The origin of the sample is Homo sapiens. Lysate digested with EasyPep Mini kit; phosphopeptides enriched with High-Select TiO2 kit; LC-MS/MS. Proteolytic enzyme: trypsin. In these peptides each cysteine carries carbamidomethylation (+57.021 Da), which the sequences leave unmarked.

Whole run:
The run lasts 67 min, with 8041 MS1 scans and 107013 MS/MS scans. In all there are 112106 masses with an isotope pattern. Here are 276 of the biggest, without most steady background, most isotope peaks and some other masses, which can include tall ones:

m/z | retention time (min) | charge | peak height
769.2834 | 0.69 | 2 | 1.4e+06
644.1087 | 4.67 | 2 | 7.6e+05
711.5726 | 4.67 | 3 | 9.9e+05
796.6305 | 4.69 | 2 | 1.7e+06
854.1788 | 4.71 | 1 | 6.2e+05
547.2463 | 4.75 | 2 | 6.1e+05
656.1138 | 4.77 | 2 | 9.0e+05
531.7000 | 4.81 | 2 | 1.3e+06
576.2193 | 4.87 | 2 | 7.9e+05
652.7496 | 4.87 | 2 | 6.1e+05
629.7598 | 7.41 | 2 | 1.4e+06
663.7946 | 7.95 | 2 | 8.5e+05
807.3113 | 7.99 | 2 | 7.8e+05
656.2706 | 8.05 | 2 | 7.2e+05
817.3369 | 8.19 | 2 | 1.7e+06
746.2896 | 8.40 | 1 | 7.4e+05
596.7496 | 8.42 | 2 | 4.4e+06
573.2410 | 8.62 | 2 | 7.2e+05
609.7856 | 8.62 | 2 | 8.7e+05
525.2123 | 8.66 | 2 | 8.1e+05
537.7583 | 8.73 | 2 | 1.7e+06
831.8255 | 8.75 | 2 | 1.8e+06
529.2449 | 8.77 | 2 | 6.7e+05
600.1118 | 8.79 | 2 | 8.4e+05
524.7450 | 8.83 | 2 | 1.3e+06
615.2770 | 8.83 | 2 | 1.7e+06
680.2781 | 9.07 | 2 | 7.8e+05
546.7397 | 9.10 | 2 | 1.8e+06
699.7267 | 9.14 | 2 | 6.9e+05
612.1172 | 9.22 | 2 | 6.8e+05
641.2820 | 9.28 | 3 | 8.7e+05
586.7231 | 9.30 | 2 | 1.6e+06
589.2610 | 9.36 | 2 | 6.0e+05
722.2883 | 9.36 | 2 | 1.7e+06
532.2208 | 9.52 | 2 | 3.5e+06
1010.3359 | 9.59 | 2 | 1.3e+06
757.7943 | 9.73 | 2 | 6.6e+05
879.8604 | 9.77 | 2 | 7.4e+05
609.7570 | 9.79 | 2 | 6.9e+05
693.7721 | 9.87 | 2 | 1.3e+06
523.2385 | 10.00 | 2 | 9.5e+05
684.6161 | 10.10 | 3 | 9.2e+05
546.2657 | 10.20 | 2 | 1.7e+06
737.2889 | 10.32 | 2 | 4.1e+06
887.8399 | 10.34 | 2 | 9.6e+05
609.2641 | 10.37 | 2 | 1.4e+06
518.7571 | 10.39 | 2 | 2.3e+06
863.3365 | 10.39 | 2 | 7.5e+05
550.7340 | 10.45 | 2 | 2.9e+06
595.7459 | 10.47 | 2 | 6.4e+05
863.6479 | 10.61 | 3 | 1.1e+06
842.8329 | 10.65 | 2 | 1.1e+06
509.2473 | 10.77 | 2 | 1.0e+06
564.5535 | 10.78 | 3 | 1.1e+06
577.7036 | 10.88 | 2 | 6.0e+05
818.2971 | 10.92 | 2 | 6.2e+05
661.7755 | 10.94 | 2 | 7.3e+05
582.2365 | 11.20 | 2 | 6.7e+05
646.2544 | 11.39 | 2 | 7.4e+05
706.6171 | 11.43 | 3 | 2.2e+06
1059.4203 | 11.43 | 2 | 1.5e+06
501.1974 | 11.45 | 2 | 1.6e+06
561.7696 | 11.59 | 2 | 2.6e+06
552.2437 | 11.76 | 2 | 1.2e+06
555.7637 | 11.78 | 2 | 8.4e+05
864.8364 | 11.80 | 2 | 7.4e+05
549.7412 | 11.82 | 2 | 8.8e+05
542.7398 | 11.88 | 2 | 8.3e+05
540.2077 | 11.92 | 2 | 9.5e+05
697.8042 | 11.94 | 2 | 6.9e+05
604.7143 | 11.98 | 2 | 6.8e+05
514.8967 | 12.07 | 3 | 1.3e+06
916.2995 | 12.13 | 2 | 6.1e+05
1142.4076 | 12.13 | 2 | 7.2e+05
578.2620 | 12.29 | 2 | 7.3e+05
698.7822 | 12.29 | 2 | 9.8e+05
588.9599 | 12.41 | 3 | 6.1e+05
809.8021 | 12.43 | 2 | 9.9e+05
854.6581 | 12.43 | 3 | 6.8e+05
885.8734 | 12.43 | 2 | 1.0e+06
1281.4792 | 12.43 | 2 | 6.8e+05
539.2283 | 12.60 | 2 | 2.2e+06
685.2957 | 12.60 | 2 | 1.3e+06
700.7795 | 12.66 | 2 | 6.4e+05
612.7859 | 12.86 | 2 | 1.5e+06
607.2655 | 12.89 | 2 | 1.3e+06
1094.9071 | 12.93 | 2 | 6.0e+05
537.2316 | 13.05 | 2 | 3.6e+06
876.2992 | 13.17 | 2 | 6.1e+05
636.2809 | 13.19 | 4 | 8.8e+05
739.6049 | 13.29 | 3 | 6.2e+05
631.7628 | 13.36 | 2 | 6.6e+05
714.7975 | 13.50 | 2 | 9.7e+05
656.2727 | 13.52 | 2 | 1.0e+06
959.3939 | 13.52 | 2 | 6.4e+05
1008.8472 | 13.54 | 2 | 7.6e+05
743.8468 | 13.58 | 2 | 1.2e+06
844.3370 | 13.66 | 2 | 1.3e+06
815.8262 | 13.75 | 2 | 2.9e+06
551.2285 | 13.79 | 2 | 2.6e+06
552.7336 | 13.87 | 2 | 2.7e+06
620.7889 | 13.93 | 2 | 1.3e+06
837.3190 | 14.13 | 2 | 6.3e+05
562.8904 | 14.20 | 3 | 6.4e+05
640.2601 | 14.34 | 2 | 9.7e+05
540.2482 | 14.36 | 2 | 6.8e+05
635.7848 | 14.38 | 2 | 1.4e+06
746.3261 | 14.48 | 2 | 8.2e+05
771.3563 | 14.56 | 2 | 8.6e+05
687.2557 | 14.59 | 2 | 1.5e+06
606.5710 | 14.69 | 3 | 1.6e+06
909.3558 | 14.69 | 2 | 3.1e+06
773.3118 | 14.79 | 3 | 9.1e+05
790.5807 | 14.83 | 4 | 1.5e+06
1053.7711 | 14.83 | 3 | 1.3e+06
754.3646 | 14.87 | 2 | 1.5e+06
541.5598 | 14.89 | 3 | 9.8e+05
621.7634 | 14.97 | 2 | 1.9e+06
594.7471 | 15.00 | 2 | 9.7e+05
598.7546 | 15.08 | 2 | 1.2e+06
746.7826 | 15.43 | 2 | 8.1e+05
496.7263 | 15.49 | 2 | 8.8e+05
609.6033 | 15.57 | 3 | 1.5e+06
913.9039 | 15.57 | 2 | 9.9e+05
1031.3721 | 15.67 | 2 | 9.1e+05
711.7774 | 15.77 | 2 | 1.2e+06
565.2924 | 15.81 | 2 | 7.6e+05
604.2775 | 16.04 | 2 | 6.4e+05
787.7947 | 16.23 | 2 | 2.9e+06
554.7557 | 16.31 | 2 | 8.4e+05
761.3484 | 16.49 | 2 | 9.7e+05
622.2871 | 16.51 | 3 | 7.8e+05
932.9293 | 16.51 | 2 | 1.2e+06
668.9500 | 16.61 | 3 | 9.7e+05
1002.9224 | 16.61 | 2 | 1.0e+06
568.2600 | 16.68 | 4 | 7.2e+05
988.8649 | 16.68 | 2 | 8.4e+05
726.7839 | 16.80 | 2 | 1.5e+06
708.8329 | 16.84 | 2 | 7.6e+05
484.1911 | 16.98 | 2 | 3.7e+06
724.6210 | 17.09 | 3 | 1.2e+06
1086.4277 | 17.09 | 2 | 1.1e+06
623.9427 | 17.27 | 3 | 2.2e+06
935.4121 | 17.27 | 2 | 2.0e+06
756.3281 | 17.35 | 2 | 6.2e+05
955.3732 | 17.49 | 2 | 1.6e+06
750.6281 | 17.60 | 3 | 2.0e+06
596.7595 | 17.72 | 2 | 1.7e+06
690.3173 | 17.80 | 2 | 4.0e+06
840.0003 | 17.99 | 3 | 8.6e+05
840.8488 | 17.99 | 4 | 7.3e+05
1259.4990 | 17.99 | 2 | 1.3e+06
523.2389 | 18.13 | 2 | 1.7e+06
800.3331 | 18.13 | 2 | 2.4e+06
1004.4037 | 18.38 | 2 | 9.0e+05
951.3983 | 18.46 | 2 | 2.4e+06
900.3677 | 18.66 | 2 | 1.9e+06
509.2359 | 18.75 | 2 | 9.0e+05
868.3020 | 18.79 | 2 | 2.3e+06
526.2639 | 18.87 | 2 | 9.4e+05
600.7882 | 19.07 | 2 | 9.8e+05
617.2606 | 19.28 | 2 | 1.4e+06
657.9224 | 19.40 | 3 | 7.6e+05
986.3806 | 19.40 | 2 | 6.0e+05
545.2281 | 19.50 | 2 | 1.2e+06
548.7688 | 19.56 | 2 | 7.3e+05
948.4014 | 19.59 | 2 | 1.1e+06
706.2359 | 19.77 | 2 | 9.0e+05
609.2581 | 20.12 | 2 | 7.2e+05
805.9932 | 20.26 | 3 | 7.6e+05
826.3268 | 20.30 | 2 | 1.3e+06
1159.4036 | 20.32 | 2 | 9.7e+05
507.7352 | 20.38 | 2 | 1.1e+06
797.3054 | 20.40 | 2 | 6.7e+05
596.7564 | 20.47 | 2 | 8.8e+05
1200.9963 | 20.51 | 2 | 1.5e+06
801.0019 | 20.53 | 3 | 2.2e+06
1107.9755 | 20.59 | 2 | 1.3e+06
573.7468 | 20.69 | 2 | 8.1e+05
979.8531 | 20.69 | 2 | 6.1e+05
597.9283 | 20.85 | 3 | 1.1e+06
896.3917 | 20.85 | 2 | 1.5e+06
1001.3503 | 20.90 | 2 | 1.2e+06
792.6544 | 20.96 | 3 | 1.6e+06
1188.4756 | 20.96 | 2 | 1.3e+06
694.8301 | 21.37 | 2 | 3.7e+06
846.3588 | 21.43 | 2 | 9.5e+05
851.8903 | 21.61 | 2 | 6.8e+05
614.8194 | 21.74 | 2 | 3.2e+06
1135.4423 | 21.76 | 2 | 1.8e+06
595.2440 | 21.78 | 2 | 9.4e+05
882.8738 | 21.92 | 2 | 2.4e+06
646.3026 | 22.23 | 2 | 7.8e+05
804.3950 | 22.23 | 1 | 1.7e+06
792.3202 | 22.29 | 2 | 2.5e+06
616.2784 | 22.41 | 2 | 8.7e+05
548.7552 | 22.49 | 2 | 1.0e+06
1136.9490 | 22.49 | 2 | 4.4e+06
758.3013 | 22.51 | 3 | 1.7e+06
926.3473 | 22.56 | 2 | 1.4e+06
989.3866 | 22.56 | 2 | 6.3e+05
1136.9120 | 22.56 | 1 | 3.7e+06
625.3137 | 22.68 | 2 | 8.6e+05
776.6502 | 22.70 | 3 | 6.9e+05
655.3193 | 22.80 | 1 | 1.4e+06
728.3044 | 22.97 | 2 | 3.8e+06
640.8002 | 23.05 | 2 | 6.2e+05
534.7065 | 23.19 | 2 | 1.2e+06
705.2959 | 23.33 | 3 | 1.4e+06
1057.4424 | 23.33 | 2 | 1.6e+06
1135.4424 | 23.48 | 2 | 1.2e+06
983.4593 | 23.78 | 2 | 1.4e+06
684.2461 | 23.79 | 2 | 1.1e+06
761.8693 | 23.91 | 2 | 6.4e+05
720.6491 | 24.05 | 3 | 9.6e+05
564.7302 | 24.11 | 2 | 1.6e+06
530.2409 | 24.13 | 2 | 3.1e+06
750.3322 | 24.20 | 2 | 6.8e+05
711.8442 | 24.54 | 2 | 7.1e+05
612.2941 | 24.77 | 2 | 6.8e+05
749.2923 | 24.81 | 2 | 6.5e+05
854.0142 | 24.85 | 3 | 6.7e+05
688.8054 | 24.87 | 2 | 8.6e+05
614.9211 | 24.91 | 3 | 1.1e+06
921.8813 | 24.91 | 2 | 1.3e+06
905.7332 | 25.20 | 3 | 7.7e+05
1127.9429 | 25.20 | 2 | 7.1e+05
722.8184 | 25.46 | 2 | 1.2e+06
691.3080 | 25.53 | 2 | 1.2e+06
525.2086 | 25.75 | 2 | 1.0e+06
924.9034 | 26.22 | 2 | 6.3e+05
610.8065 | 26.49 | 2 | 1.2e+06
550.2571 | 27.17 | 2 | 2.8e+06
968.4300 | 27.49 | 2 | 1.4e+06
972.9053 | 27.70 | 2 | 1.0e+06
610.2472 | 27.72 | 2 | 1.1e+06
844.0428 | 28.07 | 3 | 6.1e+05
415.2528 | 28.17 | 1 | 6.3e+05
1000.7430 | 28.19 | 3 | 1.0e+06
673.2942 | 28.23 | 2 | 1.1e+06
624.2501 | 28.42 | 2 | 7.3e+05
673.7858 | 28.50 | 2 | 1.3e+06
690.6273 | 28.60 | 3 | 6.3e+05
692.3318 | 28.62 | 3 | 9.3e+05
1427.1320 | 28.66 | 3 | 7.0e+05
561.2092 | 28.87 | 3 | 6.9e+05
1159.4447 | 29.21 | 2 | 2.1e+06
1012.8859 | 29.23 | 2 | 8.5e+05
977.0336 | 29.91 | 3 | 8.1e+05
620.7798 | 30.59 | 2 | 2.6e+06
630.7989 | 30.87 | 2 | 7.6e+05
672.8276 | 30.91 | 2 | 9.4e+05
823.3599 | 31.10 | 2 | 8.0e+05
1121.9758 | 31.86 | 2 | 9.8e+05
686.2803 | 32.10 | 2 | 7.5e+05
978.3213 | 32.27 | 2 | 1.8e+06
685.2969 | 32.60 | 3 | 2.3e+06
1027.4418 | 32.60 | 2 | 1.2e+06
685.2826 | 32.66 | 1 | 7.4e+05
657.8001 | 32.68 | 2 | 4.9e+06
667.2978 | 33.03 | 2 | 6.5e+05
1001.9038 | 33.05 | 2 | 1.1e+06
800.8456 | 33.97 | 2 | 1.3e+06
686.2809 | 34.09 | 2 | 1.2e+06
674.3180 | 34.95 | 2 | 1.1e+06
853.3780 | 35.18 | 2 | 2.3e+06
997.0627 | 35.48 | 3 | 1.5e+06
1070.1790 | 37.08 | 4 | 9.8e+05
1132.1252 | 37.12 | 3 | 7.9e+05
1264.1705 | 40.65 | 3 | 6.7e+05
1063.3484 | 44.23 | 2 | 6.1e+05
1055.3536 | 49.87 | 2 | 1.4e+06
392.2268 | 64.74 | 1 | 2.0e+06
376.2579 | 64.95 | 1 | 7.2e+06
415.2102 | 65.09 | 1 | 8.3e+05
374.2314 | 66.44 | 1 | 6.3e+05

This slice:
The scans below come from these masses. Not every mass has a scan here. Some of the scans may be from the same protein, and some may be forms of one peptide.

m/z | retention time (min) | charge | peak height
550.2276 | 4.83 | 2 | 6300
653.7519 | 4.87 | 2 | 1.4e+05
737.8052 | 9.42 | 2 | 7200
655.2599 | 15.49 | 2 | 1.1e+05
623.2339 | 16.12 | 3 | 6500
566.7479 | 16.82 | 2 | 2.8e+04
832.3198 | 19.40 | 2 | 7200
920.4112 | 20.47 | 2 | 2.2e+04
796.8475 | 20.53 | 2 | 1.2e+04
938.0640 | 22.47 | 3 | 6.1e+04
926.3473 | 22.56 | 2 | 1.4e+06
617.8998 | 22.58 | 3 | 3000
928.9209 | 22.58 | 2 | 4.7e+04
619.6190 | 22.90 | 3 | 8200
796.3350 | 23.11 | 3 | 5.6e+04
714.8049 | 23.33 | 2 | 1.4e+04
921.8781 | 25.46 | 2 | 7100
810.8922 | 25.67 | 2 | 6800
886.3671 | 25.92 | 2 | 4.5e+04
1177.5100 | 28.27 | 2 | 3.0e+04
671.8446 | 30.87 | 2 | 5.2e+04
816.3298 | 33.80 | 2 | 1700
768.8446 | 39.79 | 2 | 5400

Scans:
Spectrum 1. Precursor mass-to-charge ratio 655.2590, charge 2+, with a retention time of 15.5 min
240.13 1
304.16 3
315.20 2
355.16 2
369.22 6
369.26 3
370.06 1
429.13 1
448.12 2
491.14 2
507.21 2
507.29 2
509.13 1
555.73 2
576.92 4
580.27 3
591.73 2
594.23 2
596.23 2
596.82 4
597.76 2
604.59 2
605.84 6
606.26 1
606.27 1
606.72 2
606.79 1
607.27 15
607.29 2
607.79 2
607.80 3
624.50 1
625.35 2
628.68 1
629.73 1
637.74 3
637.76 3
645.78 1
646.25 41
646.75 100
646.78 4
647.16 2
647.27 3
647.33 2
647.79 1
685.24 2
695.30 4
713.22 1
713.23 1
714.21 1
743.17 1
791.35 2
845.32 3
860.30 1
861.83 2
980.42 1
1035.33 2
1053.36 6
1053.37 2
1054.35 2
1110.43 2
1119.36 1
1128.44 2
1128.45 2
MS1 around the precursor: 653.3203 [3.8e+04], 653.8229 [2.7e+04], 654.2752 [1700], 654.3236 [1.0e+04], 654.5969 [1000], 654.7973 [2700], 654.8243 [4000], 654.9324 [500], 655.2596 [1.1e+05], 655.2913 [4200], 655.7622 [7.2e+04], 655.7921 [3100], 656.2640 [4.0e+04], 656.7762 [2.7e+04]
Ions assigned: 304.16 is y2; 580.27 is y4; 695.30 is y5; 1053.36 is y7; 1035.33 is y7-H2O; 240.13 is b2-NH3; 355.16 is b3-NH3; 713.22 is b5-NH3; 860.30 is b6-NH3; 606.27 is p-H3PO4(2+); 646.25 is p-H2O(2+); 646.75 is p-NH3(2+)
Potential peptides:
1. QKDY[Phospho]DFEER (prob. 99%)
Source protein: Zinc finger matrin-type protein 2 (ZMAT2, Q96NC0)

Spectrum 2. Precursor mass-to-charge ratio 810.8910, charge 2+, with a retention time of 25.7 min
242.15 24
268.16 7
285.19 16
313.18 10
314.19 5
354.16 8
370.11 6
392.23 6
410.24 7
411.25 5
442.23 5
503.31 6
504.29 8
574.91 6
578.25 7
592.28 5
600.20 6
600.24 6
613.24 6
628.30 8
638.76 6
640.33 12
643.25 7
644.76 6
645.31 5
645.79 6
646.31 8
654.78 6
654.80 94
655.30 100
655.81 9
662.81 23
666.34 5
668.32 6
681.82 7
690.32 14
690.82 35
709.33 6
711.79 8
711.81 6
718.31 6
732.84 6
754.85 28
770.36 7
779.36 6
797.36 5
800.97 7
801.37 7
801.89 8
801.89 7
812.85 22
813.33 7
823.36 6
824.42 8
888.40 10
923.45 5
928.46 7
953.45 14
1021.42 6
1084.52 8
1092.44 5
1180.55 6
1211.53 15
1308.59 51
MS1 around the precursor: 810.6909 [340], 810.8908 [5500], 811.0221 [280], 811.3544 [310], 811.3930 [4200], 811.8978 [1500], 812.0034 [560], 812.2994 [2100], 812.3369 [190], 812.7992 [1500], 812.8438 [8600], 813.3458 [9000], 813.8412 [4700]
Ions assigned: 666.34 is y6; 824.42 is y8; 953.45 is y9; 1211.53 is y11; 1308.59 is y12; 654.80 is y12(2+); 690.32 is y13(2+); 242.15 is b3; 313.18 is b4; 410.24 is b5; 668.32 is b7; 797.36 is b8; 645.79 is y12-H2O(2+); 681.82 is y13-NH3(2+); 392.23 is b5-H2O; 779.36 is b8-H2O; 285.19 is a4; 640.33 is a7; 801.89 is p-H2O(2+); 643.25 is PEEESA internal; 655.30 is y12(2+) 13C
Potential peptides:
1. LGAAPEEESAYVAGEK (prob. 90%)
Source protein: NSFL1 cofactor p47 (NSFL1C, Q9UNZ2)

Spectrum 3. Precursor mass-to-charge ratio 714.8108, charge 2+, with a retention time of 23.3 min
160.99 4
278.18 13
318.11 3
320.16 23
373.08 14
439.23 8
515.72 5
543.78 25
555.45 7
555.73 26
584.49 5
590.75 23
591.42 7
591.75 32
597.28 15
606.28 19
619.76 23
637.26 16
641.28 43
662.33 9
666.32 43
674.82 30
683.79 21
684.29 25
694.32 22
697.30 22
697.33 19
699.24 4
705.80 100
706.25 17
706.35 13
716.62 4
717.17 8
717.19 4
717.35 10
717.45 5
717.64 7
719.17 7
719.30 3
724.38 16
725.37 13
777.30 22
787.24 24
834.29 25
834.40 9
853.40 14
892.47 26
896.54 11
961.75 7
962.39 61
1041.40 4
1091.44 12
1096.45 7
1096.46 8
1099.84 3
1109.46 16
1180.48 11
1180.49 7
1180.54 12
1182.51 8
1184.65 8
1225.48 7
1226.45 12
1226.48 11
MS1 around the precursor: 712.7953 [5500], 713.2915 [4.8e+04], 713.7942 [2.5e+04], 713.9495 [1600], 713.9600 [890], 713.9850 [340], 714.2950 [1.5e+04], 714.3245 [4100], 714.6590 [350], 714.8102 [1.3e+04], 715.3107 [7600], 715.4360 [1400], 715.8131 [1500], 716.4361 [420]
Ions assigned: 834.29 is y6; 962.39 is y7; 1109.46 is y8; 1180.49 is y9; 590.75 is y9(2+); 641.28 is y10(2+); 320.16 is b3; 853.40 is b7; 1096.45 is b8; 1225.48 is b9; 1091.44 is y8-H2O; 706.35 is b6-H2O; 705.80 is p-H2O(2+)
Potential peptides:
1. FTAFKEEY[Phospho]EGK (prob. 99%)
Source protein: Cleavage stimulation factor subunit 3 (CSTF3, Q12996)

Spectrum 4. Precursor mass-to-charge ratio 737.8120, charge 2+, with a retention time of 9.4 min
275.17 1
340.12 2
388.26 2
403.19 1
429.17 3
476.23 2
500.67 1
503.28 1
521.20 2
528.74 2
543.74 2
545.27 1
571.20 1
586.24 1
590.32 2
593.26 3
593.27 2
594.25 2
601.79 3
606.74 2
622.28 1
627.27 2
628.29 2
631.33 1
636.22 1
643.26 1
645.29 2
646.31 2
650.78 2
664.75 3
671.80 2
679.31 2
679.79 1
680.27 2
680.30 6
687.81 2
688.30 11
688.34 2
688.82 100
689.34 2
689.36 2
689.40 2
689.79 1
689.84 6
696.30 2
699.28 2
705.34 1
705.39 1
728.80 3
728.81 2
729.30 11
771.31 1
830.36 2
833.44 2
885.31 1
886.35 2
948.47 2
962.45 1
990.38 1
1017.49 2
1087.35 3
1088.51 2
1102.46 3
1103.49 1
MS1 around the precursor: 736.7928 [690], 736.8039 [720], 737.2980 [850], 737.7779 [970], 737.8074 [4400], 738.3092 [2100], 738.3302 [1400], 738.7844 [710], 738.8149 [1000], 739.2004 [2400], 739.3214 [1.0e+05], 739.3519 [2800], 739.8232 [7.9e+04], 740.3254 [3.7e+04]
Ions assigned: 275.17 is y2; 388.26 is y3; 503.28 is y4; 590.32 is y5; 705.34 is y6; 833.44 is y7; 948.47 is y8; 650.78 is y11(2+); 885.31 is b8; 1087.35 is b10; 664.75 is b12(2+); 688.30 is y6-NH3; 1017.49 is y9-H3PO4; 1088.51 is y10-H3PO4; 601.79 is y11-H3PO4(2+); 429.17 is b5-H3PO4; 1102.46 is b11-H3PO4; 688.82 is p-H3PO4(2+); 728.80 is p-H2O(2+); 729.30 is p-NH3(2+)
Potential peptides:
1. SSNAS[Phospho]DKDSDLQK (prob. 95%)
Source protein: A-kinase anchor protein 11 (AKAP11, Q9UKA4)

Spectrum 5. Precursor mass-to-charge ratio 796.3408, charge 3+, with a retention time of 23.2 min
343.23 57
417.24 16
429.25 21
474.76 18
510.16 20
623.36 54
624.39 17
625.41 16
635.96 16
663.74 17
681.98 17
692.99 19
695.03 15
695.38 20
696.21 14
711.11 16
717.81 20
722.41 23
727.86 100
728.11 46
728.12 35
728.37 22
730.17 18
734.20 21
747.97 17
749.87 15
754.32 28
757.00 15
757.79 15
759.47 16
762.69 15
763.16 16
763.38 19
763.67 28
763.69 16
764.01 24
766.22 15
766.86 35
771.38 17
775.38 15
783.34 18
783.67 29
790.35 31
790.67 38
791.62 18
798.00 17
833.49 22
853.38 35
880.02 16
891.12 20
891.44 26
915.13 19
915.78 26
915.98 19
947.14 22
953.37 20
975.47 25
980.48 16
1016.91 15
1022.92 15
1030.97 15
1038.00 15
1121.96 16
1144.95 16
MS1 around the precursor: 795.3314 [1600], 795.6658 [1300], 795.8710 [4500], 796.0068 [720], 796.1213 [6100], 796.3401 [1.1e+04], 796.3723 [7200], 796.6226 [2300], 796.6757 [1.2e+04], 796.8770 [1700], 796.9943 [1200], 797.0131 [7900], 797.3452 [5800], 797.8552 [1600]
Ions assigned: 343.23 is y3; 763.38 is y6; 975.47 is y8; 717.81 is y12(2+); 1016.91 is y17(2+); 953.37 is b8; 1022.92 is b17(2+); 474.76 is y9-H3PO4(2+); 763.69 is p-H3PO4(3+); 790.35 is p-H2O(3+); 790.67 is p-NH3(3+)
Potential peptides:
1. KPESPY[Phospho]GNLCDAPDS[Phospho]PRPVK (prob. 85%)
Source protein: A-kinase anchor protein 11 (AKAP11, Q9UKA4)

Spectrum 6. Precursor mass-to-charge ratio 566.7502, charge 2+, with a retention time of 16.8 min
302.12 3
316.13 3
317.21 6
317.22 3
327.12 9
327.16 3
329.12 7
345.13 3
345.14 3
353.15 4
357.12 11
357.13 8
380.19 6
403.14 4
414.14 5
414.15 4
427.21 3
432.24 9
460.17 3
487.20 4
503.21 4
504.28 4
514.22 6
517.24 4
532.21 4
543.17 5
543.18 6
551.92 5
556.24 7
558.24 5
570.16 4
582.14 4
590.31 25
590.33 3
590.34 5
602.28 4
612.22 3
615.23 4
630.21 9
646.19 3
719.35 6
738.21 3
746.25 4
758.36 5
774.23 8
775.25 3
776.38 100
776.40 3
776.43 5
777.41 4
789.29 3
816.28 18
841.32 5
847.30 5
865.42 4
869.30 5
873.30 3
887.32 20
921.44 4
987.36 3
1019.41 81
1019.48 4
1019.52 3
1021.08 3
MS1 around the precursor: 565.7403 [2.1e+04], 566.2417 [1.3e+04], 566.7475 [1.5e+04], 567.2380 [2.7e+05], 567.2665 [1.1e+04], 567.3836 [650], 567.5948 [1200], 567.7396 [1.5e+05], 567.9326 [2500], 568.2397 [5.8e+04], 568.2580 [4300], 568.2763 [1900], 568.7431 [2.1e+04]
Ions assigned: 317.22 is y3; 432.24 is y4; 590.31 is y6; 719.35 is y7; 776.38 is y8; 1019.41 is y9; 357.12 is b2; 414.14 is b3; 543.18 is b4; 630.21 is b5; 816.28 is b7; 887.32 is b8; 758.36 is y8-H2O; 869.30 is b8-H2O; 329.12 is a2; 558.24 is p-NH3(2+); 345.14 is GESA internal; 403.14 is ESAD internal
Potential peptides:
1. IY[Phospho]GESADAVK (prob. 99%)
Source protein: RNA-binding protein FXR1 (FXR1, P51114)

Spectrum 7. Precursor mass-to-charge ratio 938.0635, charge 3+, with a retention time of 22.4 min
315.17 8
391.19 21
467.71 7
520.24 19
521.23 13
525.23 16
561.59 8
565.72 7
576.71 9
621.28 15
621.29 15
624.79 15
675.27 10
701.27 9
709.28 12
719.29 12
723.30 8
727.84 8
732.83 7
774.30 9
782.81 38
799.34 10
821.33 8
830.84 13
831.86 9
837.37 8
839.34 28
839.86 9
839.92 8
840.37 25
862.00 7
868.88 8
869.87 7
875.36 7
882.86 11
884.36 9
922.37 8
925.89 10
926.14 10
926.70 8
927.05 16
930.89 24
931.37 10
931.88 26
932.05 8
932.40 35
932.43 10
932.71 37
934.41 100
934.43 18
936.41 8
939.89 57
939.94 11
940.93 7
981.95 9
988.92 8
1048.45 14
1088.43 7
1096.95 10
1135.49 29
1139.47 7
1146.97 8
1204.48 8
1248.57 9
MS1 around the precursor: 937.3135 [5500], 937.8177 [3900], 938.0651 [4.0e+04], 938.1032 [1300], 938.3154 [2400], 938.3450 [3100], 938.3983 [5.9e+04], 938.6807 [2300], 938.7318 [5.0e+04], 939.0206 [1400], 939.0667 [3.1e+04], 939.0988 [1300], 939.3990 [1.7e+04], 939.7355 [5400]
Ions assigned: 391.19 is y3; 520.24 is y4; 621.28 is y5; 837.37 is y7; 934.41 is y8; 467.71 is y8(2+); 1048.45 is y9; 1135.49 is y10; 1248.57 is y11; 624.79 is y11(2+); 732.83 is y13(2+); 840.37 is y15(2+); 868.88 is y16(2+); 782.81 is b14(2+); 839.34 is b15(2+); 882.86 is b16(2+); 939.89 is b17(2+); 1146.97 is b21(2+); 831.86 is y15-NH3(2+); 709.28 is b13-H2O(2+); 774.30 is b14-NH3(2+); 830.84 is b15-NH3(2+); 930.89 is b17-H2O(2+); 931.37 is b17-NH3(2+); 932.05 is p-H2O(3+); 932.40 is p-NH3(3+); 315.17 is LSN internal
Potential peptides:
1. RGPNYTSGY[Phospho]GTNSELSNPSETESER (prob. 45%)
2. RGPNY[Phospho]TSGYGTNSELSNPSETESER (prob. 40%)
The doubt is over which residue is modified.
Source protein: RNA-binding protein FXR1 (FXR1, P51114)

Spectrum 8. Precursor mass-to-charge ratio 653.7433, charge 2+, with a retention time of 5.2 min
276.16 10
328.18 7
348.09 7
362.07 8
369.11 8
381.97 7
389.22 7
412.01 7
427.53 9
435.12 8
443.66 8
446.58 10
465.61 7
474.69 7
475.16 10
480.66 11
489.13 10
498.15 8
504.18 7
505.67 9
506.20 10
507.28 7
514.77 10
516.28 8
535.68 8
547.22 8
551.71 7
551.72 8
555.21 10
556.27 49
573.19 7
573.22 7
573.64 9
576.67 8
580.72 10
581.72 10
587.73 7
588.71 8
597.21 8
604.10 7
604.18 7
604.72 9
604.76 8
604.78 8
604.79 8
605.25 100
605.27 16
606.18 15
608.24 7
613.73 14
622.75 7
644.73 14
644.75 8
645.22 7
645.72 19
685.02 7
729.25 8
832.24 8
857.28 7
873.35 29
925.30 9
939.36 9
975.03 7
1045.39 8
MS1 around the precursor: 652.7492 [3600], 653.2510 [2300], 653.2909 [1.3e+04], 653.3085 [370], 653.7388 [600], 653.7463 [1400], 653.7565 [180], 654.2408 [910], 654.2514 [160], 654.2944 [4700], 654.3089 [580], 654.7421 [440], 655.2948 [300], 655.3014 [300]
Ions assigned: 389.22 is y4; 873.35 is y8; 1045.39 is y10; 604.76 is p-H3PO4(2+); 644.73 is p-H2O(2+); 645.22 is p-NH3(2+)
Potential peptides:
1. NM[Oxidation]GDPY[Phospho]GSGGQK (prob. 35%)
2. NM[Oxidation]GDPYGS[Phospho]GGQK (prob. 10%)
The doubt is over which residue is modified.
Source protein: Splicing factor, proline- and glutamine-rich (SFPQ, P23246), if the peptide is right

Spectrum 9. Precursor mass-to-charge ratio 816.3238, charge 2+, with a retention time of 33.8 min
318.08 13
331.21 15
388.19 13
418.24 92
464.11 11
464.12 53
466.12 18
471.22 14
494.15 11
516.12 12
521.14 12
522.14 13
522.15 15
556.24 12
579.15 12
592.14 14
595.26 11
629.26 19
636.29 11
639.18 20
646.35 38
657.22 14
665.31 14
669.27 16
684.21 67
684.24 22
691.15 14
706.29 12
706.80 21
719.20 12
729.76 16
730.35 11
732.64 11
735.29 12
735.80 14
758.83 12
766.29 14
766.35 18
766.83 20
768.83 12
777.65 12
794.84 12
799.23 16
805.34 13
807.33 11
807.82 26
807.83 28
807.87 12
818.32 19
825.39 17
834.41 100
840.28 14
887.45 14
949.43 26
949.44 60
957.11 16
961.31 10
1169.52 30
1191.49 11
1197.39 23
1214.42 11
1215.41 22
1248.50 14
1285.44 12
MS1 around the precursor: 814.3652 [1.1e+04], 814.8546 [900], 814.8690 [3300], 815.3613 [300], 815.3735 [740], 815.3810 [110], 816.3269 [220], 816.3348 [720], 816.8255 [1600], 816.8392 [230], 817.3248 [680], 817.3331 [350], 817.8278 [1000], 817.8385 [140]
Ions assigned: 331.21 is y3; 418.24 is y4; 646.35 is y6; 834.41 is y8; 1191.49 is y10; 1248.50 is y11; 706.29 is y12(2+); 684.21 is b5; 1214.42 is b10; 1197.39 is b10-NH3; 807.33 is p-H2O(2+); 807.82 is p-NH3(2+); 464.12 is YGY[Phospho] internal; 521.14 is GYGY[Phospho] internal
Potential peptides:
1. YGYGY[Phospho]NGMDLSVGR (prob. 80%)
2. YGY[Phospho]GYNGMDLSVGR (prob. 5%)
The doubt is over which residue is modified.
Source protein: Homeobox protein Hox-A5 (HOXA5, P20719)

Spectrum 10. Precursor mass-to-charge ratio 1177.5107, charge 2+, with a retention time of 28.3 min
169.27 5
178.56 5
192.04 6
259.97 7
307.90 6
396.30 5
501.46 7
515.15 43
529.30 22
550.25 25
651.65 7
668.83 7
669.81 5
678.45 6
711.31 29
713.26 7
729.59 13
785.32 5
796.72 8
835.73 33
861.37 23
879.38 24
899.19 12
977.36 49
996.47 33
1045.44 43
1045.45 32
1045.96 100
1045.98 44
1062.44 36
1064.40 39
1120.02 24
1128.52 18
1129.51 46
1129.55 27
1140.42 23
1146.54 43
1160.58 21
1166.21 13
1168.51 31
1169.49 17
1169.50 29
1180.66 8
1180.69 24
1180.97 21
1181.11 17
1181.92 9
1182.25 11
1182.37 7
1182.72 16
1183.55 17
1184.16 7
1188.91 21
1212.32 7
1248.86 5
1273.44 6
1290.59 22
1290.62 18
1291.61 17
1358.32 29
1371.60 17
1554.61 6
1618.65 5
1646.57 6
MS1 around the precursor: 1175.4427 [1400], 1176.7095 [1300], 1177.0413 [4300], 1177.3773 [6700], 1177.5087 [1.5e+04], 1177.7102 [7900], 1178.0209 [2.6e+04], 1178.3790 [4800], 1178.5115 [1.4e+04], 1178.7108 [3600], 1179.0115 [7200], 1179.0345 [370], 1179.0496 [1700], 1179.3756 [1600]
Ions assigned: 529.30 is y5; 1290.62 is y12; 1045.45 is y19(2+); 550.25 is b5; 977.36 is b8; 1064.40 is b9; 1128.52 is p-H3PO4(2+); 1168.51 is p-H2O(2+)
Potential peptides:
1. YTPTSPSY[Phospho]SPSSPEYTPTSPK (prob. 85%)
Source protein: DNA-directed RNA polymerase II subunit RPB1 (POLR2A, P24928)

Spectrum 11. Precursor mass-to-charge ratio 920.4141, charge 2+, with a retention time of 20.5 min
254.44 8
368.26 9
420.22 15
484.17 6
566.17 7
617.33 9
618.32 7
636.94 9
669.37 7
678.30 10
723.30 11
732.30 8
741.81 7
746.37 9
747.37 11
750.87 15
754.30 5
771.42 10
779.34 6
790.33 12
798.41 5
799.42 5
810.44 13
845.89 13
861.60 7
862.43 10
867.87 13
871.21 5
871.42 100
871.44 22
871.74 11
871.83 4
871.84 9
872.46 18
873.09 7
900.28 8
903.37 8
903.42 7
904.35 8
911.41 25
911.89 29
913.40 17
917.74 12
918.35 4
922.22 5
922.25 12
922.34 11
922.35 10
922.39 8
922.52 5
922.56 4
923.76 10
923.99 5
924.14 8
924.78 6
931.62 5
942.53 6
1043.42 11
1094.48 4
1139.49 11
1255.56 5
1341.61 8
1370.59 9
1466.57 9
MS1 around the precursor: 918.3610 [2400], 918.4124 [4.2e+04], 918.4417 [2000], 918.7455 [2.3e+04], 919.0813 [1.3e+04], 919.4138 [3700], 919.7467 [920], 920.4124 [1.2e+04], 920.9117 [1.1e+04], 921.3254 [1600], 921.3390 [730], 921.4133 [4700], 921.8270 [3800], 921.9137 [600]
Ions assigned: 617.33 is y5; 746.37 is y6; 669.37 is b6; 798.41 is b7; 1466.57 is b12; 790.33 is b13(2+); 871.42 is p-H3PO4(2+); 911.41 is p-H2O(2+); 911.89 is p-NH3(2+); 799.42 is b7 13C
Potential peptides:
1. LEVNGRES[Phospho]EEENLNK (prob. 90%)
Source protein: Double-stranded RNA-binding protein Staufen homolog 1 (STAU1, O95793)

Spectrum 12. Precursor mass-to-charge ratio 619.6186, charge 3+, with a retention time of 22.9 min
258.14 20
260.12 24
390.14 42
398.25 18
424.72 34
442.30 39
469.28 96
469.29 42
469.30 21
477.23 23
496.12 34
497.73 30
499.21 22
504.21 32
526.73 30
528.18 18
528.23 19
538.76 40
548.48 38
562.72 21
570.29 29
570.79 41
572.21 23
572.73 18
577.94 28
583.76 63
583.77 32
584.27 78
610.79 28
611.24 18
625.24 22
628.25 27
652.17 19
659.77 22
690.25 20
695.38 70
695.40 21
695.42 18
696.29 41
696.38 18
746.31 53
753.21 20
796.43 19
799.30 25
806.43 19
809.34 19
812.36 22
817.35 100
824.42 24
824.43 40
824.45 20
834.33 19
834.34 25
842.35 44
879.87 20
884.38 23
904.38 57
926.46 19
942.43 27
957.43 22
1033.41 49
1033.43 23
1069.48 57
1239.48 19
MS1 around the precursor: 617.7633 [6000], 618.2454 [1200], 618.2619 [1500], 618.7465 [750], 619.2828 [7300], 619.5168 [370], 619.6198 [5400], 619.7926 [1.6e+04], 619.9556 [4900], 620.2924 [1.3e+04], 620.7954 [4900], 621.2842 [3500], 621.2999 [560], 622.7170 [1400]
Ions assigned: 746.31 is y6; 817.35 is y7; 904.38 is y8; 1033.43 is y9; 398.25 is b4; 469.29 is b5; 695.38 is b7; 824.42 is b8; 477.23 is b9(2+); 258.14 is y2-H2O; 572.73 is y10-H2O(2+); 842.35 is y16-NH3(2+); 806.43 is b8-H2O; 796.43 is a8
Potential peptides:
1. RLGAAPEEESAY[Phospho]VAGEK (prob. 90%)
Source protein: NSFL1 cofactor p47 (NSFL1C, Q9UNZ2)

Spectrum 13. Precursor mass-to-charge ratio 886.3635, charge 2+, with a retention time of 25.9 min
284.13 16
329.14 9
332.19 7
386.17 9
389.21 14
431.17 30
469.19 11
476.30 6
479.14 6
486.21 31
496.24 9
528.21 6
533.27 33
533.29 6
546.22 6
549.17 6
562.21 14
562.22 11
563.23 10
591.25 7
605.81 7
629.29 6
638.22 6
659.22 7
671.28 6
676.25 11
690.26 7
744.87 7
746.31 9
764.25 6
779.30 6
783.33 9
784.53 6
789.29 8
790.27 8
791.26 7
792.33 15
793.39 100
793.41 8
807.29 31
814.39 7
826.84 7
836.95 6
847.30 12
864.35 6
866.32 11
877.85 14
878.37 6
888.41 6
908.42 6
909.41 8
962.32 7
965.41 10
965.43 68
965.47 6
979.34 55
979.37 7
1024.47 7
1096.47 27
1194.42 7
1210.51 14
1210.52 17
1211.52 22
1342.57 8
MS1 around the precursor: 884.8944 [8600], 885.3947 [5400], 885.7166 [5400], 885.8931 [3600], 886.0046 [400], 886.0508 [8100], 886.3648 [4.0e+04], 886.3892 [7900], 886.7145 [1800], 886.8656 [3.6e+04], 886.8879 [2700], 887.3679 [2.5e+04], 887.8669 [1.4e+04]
Ions assigned: 332.19 is y3; 389.21 is y4; 533.27 is y6; 793.39 is y8; 908.42 is y9; 965.43 is y10; 1096.47 is y11; 1210.52 is y12; 671.28 is y13(2+); 792.33 is y17(2+); 431.17 is b6; 562.22 is b7; 676.25 is b8; 807.29 is b9; 979.34 is b11; 783.33 is y17-H2O(2+); 659.22 is b8-NH3; 789.29 is b9-H2O; 790.27 is b9-NH3; 847.30 is b10-NH3; 962.32 is b11-NH3; 779.30 is a9; 877.85 is p-NH3(2+); 1211.52 is y12 13C
Potential peptides:
1. MGGGGAMNMGDPYGSGGQK (prob. 99%)
Source protein: Splicing factor, proline- and glutamine-rich (SFPQ, P23246)

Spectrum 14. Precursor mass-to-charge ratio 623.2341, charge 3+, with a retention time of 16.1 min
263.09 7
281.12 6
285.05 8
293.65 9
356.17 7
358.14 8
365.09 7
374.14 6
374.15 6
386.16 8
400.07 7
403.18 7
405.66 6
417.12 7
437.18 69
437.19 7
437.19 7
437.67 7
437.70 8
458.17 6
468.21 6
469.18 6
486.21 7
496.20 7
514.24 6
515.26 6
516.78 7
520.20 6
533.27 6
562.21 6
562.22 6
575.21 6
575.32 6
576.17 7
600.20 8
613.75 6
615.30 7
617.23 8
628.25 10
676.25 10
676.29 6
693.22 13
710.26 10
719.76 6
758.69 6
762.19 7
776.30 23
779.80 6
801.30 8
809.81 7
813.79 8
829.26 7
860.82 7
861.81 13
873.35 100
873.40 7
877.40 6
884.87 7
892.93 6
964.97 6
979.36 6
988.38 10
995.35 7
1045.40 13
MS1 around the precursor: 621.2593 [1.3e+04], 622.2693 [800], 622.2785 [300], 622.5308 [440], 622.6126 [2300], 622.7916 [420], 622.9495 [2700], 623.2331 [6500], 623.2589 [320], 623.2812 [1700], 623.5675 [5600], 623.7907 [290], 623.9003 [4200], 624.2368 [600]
Against scan 13, the neutral mass is about 95.97 Da heavier. Recurring here: scan 13's b7, b8 and y6.
Ions assigned: 533.27 is y6; 776.30 is y7; 873.35 is y8; 437.18 is y8(2+); 988.38 is y9; 1045.40 is y10; 562.21 is b7; 676.25 is b8; 995.35 is b11; 515.26 is y6-H2O; 710.26 is y13-H2O(2+); 617.23 is p-H2O(3+); 374.15 is GAMN internal
Potential peptides:
1. MGGGGAMNM[Oxidation]GDPY[Phospho]GSGGQK (prob. 80%)
2. MGGGGAM[Oxidation]NMGDPY[Phospho]GSGGQK (prob. 5%)
The doubt is over which residue is modified.
Source protein: Splicing factor, proline- and glutamine-rich (SFPQ, P23246)

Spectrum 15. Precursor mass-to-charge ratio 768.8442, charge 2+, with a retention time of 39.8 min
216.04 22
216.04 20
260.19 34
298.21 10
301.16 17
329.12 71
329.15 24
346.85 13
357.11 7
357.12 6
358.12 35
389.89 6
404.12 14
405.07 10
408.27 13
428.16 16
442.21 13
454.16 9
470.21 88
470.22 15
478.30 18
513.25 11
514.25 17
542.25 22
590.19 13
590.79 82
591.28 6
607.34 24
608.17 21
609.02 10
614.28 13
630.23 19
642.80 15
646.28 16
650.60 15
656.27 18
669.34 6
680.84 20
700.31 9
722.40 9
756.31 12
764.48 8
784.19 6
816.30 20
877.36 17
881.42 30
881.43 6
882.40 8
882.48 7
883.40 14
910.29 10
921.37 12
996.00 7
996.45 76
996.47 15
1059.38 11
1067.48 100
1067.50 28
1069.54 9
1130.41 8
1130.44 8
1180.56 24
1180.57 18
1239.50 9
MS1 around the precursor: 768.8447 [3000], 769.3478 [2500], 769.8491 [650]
Ions assigned: 478.30 is y4; 607.34 is y5; 881.42 is y7; 996.45 is y8; 1067.48 is y9; 1180.57 is y10; 590.79 is y10(2+); 357.12 is b2; 470.21 is b3; 656.27 is b5; 816.30 is b6; 1059.38 is b8; 1130.41 is b9; 216.04 is a1; 329.12 is a2; 442.21 is a3; 404.12 is CNE internal
Potential peptides:
1. Y[Phospho]LLADCNEAFIK (prob. 99%)
Source protein: Double-strand-break repair protein rad21 homolog (RAD21, O60216)

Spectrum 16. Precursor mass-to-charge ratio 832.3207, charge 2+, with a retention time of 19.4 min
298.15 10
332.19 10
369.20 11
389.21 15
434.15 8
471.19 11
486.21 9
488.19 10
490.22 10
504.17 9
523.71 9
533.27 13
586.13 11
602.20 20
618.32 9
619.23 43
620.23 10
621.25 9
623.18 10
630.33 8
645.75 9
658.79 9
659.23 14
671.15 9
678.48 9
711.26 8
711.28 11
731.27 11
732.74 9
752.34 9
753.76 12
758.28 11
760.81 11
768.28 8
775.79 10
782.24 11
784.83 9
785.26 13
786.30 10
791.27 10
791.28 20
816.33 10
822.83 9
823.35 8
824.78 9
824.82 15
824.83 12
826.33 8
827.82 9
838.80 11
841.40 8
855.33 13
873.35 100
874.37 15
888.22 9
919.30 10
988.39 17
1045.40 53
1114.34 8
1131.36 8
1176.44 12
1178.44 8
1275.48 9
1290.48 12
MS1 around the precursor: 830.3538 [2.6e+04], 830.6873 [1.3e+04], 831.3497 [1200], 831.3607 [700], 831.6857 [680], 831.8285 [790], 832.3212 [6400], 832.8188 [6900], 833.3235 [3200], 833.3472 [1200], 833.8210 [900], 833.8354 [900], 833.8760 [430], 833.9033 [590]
Relative to scan 13, the neutral mass is about 108.09 Da lighter. Shared peaks include scan 13's y3, y4 and y6. Moved by the same mass: scan 13's y11 to 988.39 (y9 here).
Ions assigned: 332.19 is y3; 389.21 is y4; 533.27 is y6; 873.35 is y8; 988.39 is y9; 1045.40 is y10; 1176.44 is y11; 1290.48 is y12; 645.75 is y12(2+); 711.26 is y13(2+); 488.19 is b6; 619.23 is b7; 791.28 is b9; 1131.36 is b11; 758.28 is y7-H2O; 855.33 is y8-H2O; 602.20 is b7-NH3; 659.23 is b8-NH3; 1114.34 is b11-NH3; 434.15 is MNMG internal
Potential peptides:
1. GGGAMNMGDPY[Phospho]GSGGQK (prob. 99%)
Source protein: Splicing factor, proline- and glutamine-rich (SFPQ, P23246)

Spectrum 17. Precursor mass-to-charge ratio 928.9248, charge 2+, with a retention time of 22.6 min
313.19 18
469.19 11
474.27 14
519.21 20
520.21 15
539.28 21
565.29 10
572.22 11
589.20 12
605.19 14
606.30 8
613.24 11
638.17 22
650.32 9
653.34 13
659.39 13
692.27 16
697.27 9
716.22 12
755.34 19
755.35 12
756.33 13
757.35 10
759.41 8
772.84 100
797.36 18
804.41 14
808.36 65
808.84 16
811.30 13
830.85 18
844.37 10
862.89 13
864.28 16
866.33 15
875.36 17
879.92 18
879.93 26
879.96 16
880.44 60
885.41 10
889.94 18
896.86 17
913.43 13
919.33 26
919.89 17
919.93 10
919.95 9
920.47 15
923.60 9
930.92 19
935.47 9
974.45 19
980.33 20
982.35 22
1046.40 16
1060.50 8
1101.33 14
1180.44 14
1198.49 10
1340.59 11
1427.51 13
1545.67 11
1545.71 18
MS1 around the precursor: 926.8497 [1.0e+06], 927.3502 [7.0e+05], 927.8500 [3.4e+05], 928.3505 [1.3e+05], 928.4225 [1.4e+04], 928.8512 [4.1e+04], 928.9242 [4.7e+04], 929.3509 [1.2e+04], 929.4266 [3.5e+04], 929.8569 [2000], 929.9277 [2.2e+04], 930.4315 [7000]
Relative to scan 2, this peptide measures about 236.07 Da heavier. Shared peaks include that scan's b4 and b8. Moved by the same mass, divided by the ion's charge: scan 2's y12(2+) to 772.84 (y13(2+) here), y13(2+) to 808.36 (y14(2+) here).
Ions assigned: 659.39 is y6; 772.84 is y13(2+); 808.36 is y14(2+); 313.19 is b4; 539.28 is b6; 797.36 is b8; 1198.49 is b11; 650.32 is b7-H2O; 1180.44 is b11-H2O; 879.93 is p-H3PO4(2+); 919.93 is p-H2O(2+); 572.22 is PEEES internal
Potential peptides:
1. LGAAPEEESAY[Phospho]VAGEKR (prob. 70%)
2. LGAAPEEES[Phospho]AYVAGEKR (prob. 20%)
The doubt is over which residue is modified.
Source protein: NSFL1 cofactor p47 (NSFL1C, Q9UNZ2)

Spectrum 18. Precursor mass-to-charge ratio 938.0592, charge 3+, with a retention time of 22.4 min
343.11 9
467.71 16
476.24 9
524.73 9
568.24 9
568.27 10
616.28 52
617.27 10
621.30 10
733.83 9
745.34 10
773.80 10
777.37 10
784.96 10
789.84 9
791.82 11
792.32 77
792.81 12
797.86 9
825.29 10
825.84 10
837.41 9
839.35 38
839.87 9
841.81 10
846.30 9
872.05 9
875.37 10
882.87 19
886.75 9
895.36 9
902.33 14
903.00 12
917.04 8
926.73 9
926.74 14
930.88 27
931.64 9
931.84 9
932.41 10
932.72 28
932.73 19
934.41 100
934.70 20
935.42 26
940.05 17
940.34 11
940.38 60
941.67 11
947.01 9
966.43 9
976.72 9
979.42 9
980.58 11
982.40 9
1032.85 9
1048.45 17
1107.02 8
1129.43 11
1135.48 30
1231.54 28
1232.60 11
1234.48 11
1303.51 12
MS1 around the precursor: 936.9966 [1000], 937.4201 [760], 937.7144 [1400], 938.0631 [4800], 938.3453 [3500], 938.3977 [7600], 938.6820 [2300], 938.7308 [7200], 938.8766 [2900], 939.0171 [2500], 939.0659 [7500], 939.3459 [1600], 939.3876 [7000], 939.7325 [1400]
Ions assigned: 621.30 is y5; 934.41 is y8; 467.71 is y8(2+); 1048.45 is y9; 524.73 is y9(2+); 1135.48 is y10; 568.24 is y10(2+); 789.84 is y14(2+); 1234.48 is b11; 839.35 is b15(2+); 882.87 is b16(2+); 1231.54 is y11-NH3; 616.28 is y11-NH3(2+); 773.80 is b14-H2O(2+); 930.88 is b17-H2O(2+); 979.42 is b18-H2O(2+)
Potential peptides:
1. RGPNYTSGY[Phospho]GTNSELSNPSETESER (prob. 30%)
2. RGPNY[Phospho]TSGYGTNSELSNPSETESER (prob. 20%)
The doubt is over which residue is modified.
Source protein: RNA-binding protein FXR1 (FXR1, P51114), if the peptide is right

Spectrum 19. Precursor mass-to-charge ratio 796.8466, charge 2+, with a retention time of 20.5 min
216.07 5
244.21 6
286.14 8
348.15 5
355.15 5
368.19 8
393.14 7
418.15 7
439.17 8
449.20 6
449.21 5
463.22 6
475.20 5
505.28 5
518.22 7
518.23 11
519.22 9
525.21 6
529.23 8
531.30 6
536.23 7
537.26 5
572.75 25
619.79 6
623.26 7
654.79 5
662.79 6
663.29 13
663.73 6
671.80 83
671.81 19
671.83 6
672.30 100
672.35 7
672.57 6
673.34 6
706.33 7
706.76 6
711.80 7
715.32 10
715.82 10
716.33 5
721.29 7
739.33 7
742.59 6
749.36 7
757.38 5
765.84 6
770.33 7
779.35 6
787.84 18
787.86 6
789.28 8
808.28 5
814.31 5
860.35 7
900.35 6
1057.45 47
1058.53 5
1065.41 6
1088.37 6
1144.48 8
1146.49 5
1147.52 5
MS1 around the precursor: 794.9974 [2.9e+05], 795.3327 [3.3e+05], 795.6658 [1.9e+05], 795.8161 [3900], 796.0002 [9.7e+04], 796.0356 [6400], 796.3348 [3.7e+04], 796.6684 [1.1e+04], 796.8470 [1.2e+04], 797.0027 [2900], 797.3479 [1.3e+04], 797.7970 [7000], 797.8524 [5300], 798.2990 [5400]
Ions assigned: 1057.45 is y9; 529.23 is y9(2+); 1144.48 is y10; 572.75 is y10(2+); 623.26 is y11(2+); 671.80 is y12(2+); 715.32 is y13(2+); 348.15 is b3; 449.20 is b4; 536.23 is b5; 662.79 is y12-H2O(2+); 518.23 is b5-H2O; 787.84 is p-H2O(2+); 286.14 is SPT internal; 672.30 is y12(2+) 13C; 715.82 is y13(2+) 13C
Potential peptides:
1. YSPTSPTY[Phospho]SPTSPK (prob. 70%)
2. YSPTSPTYS[Phospho]PTSPK (prob. 10%)
3. YSPTSPTYSPTS[Phospho]PK (prob. 5%)
The doubt is over which residue is modified.
Source protein: DNA-directed RNA polymerase II subunit RPB1 (POLR2A, P24928)

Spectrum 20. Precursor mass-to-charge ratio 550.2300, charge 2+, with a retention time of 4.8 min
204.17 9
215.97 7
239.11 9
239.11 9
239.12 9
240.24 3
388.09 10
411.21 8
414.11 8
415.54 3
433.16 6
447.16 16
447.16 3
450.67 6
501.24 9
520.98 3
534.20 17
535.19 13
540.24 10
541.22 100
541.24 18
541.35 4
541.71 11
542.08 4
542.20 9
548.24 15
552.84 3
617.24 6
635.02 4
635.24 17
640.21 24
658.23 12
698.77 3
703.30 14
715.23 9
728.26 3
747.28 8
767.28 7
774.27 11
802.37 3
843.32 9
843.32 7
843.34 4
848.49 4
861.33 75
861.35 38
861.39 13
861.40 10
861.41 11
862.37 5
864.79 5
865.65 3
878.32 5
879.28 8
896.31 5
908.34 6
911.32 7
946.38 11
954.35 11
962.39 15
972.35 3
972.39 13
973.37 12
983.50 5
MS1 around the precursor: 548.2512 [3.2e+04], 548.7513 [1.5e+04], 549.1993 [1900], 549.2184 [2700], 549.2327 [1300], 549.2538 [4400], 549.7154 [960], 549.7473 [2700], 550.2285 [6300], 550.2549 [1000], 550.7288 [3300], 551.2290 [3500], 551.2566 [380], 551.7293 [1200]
Ions assigned: 447.16 is y3; 534.20 is y4; 635.24 is y5; 861.33 is y7; 962.39 is y8; 239.11 is b2; 896.31 is b7; 843.32 is y7-H2O; 548.24 is b5-H2O; 878.32 is b7-H2O; 501.24 is p-H3PO4(2+); 541.22 is p-H2O(2+); 541.71 is p-NH3(2+); 388.09 is SY[Phospho]G internal; 715.23 is PETSY[Phospho]G internal
Potential peptides:
1. HTPETSY[Phospho]GK (prob. 99%)
Source protein: F-BAR and double SH3 domains protein 2 (FCHSD2, O94868)

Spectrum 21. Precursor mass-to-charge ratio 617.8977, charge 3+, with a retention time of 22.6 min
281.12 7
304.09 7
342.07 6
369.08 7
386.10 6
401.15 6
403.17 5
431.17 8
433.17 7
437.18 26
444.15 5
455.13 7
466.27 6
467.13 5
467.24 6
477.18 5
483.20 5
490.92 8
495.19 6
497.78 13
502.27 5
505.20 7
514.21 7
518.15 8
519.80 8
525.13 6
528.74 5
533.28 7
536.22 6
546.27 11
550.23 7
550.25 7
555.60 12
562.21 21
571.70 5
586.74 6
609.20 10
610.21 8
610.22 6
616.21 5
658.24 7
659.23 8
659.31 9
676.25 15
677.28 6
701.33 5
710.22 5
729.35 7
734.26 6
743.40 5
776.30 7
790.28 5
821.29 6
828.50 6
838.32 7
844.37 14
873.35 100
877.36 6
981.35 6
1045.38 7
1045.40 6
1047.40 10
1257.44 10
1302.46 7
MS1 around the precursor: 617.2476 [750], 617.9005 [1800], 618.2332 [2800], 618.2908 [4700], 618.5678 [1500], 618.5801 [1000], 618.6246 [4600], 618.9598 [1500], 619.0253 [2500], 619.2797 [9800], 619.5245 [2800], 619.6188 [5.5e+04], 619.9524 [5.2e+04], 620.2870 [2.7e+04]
Compared with scan 13, the neutral mass is about 79.96 Da heavier. Shared peaks include scan 13's b6, b7 and b8. Moved by the same mass: that scan's y8 to 873.35, y10 to 1045.40.
Ions assigned: 776.30 is y7; 873.35 is y8; 437.18 is y8(2+); 1045.40 is y10; 431.17 is b6; 562.21 is b7; 676.25 is b8; 658.24 is b8-H2O; 659.23 is b8-NH3; 403.17 is a6; 401.15 is MGDP internal
Potential peptides:
1. MGGGGAMNMGDPY[Phospho]GSGGQK (prob. 85%)
Source protein: Splicing factor, proline- and glutamine-rich (SFPQ, P23246)

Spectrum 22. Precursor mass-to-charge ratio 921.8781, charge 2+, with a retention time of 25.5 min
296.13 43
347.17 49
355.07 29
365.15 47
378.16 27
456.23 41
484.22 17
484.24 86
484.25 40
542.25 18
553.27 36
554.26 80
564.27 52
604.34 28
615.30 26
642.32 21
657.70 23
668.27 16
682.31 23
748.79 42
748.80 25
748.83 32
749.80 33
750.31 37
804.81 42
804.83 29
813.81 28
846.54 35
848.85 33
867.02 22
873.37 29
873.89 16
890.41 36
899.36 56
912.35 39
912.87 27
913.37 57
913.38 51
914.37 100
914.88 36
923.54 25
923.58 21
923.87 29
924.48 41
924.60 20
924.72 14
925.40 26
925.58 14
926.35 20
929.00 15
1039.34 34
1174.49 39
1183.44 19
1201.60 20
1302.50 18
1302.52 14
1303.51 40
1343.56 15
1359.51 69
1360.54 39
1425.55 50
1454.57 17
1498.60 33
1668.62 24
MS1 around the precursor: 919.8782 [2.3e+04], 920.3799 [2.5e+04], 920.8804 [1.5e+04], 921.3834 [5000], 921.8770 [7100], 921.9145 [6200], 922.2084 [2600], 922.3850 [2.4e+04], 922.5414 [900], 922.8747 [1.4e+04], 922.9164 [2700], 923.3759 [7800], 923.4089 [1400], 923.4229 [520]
Ions assigned: 553.27 is y4; 682.31 is y5; 1302.50 is y9; 1359.51 is y10; 748.80 is y11(2+); 347.17 is b3; 484.24 is b4; 1668.62 is b13; 1183.44 is y8-H2O; 912.87 is p-H2O(2+); 913.37 is p-NH3(2+)
Potential peptides:
1. FAQHGTFEY[Phospho]EYSQR (prob. 85%)
Source protein: Splicing factor, proline- and glutamine-rich (SFPQ, P23246)

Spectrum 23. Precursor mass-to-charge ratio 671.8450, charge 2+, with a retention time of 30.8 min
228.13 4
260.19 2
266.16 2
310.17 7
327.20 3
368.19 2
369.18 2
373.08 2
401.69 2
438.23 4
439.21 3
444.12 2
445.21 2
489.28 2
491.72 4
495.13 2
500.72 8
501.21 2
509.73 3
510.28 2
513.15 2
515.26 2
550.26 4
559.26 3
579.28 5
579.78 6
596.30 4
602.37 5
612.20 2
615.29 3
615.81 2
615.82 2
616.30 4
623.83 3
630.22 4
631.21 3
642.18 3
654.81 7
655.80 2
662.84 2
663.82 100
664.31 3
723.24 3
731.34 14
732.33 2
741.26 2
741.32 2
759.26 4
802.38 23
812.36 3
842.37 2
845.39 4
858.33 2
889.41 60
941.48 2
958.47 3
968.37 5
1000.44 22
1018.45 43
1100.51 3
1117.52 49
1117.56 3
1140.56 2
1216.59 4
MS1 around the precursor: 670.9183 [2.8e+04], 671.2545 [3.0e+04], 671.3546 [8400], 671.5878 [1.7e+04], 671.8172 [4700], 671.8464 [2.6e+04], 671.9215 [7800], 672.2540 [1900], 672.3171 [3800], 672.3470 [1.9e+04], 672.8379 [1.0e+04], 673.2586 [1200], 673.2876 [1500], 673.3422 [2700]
Ions assigned: 489.28 is y4; 602.37 is y5; 845.39 is y6; 958.47 is y7; 515.26 is y8(2+); 579.78 is y9(2+); 615.29 is y10(2+); 741.32 is b6; 1140.56 is y9-H2O; 662.84 is p-H2O(2+)
Potential peptides:
1. LAEALY[Phospho]IADRK (prob. 90%)
Source protein: SNW domain-containing protein 1 (SNW1, Q13573)

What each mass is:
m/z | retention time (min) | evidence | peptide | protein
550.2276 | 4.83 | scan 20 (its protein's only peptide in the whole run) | HTPETSY[Phospho]GK | FCHSD2 (rests on one peptide)
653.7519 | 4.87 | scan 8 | NM[Oxidation]GDPY[Phospho]GSGGQK (only a guess) | SFPQ, if the peptide is right
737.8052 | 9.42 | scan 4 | SSNAS[Phospho]DKDSDLQK | AKAP11
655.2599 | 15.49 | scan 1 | QKDY[Phospho]DFEER | ZMAT2
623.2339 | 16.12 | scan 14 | MGGGGAMNM[Oxidation]GDPY[Phospho]GSGGQK (site uncertain) | SFPQ
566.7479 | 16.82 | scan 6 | IY[Phospho]GESADAVK | FXR1
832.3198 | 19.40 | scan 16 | GGGAMNMGDPY[Phospho]GSGGQK | SFPQ
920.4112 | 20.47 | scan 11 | LEVNGRES[Phospho]EEENLNK | STAU1
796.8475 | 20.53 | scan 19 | YSPTSPTY[Phospho]SPTSPK (site uncertain) | POLR2A
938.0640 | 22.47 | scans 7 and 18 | RGPNYTSGY[Phospho]GTNSELSNPSETESER (site uncertain) | FXR1
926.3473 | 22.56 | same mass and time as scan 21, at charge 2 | MGGGGAMNMGDPY[Phospho]GSGGQK | SFPQ
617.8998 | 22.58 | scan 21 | MGGGGAMNMGDPY[Phospho]GSGGQK | SFPQ
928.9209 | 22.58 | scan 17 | LGAAPEEESAY[Phospho]VAGEKR (site uncertain) | NSFL1C
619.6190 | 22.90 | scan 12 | RLGAAPEEESAY[Phospho]VAGEK | NSFL1C
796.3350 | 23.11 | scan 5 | KPESPY[Phospho]GNLCDAPDS[Phospho]PRPVK | AKAP11
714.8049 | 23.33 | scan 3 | FTAFKEEY[Phospho]EGK | CSTF3
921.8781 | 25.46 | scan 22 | FAQHGTFEY[Phospho]EYSQR | SFPQ
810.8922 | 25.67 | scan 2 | LGAAPEEESAYVAGEK | NSFL1C
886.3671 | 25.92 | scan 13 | MGGGGAMNMGDPYGSGGQK | SFPQ
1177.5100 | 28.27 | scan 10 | YTPTSPSY[Phospho]SPSSPEYTPTSPK | POLR2A
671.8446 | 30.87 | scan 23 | LAEALY[Phospho]IADRK | SNW1
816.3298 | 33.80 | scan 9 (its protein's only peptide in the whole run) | YGYGY[Phospho]NGMDLSVGR (site uncertain) | HOXA5 (rests on one peptide)
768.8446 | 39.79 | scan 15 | Y[Phospho]LLADCNEAFIK | RAD21

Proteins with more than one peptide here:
- Scans 2, 12 and 17: 3 peptides of NSFL1 cofactor p47 (NSFL1C, Q9UNZ2). These scans cover residues 156-173 of its 370 residues.
- Scans 4 and 5: 2 peptides of A-kinase anchor protein 11 (AKAP11, Q9UKA4). These scans cover residues 284-296 and 419-438 of its 1901 residues.
- Scans 6 and 7: 2 peptides of RNA-binding protein FXR1 (FXR1, P51114). These scans cover residues 264-273 and 391-415 of its 621 residues. Scan 18 may belong here too.
- Scans 10 and 19: 2 peptides of DNA-directed RNA polymerase II subunit RPB1 (POLR2A, P24928). These scans cover residues 1839-1859 and 1909-1922 of its 1970 residues.
- Scans 13, 14, 16, 21 and 22: 3 peptides of Splicing factor, proline- and glutamine-rich (SFPQ, P23246). These scans cover residues 480-493 and 612-630 of its 707 residues. Scan 8 may belong here too.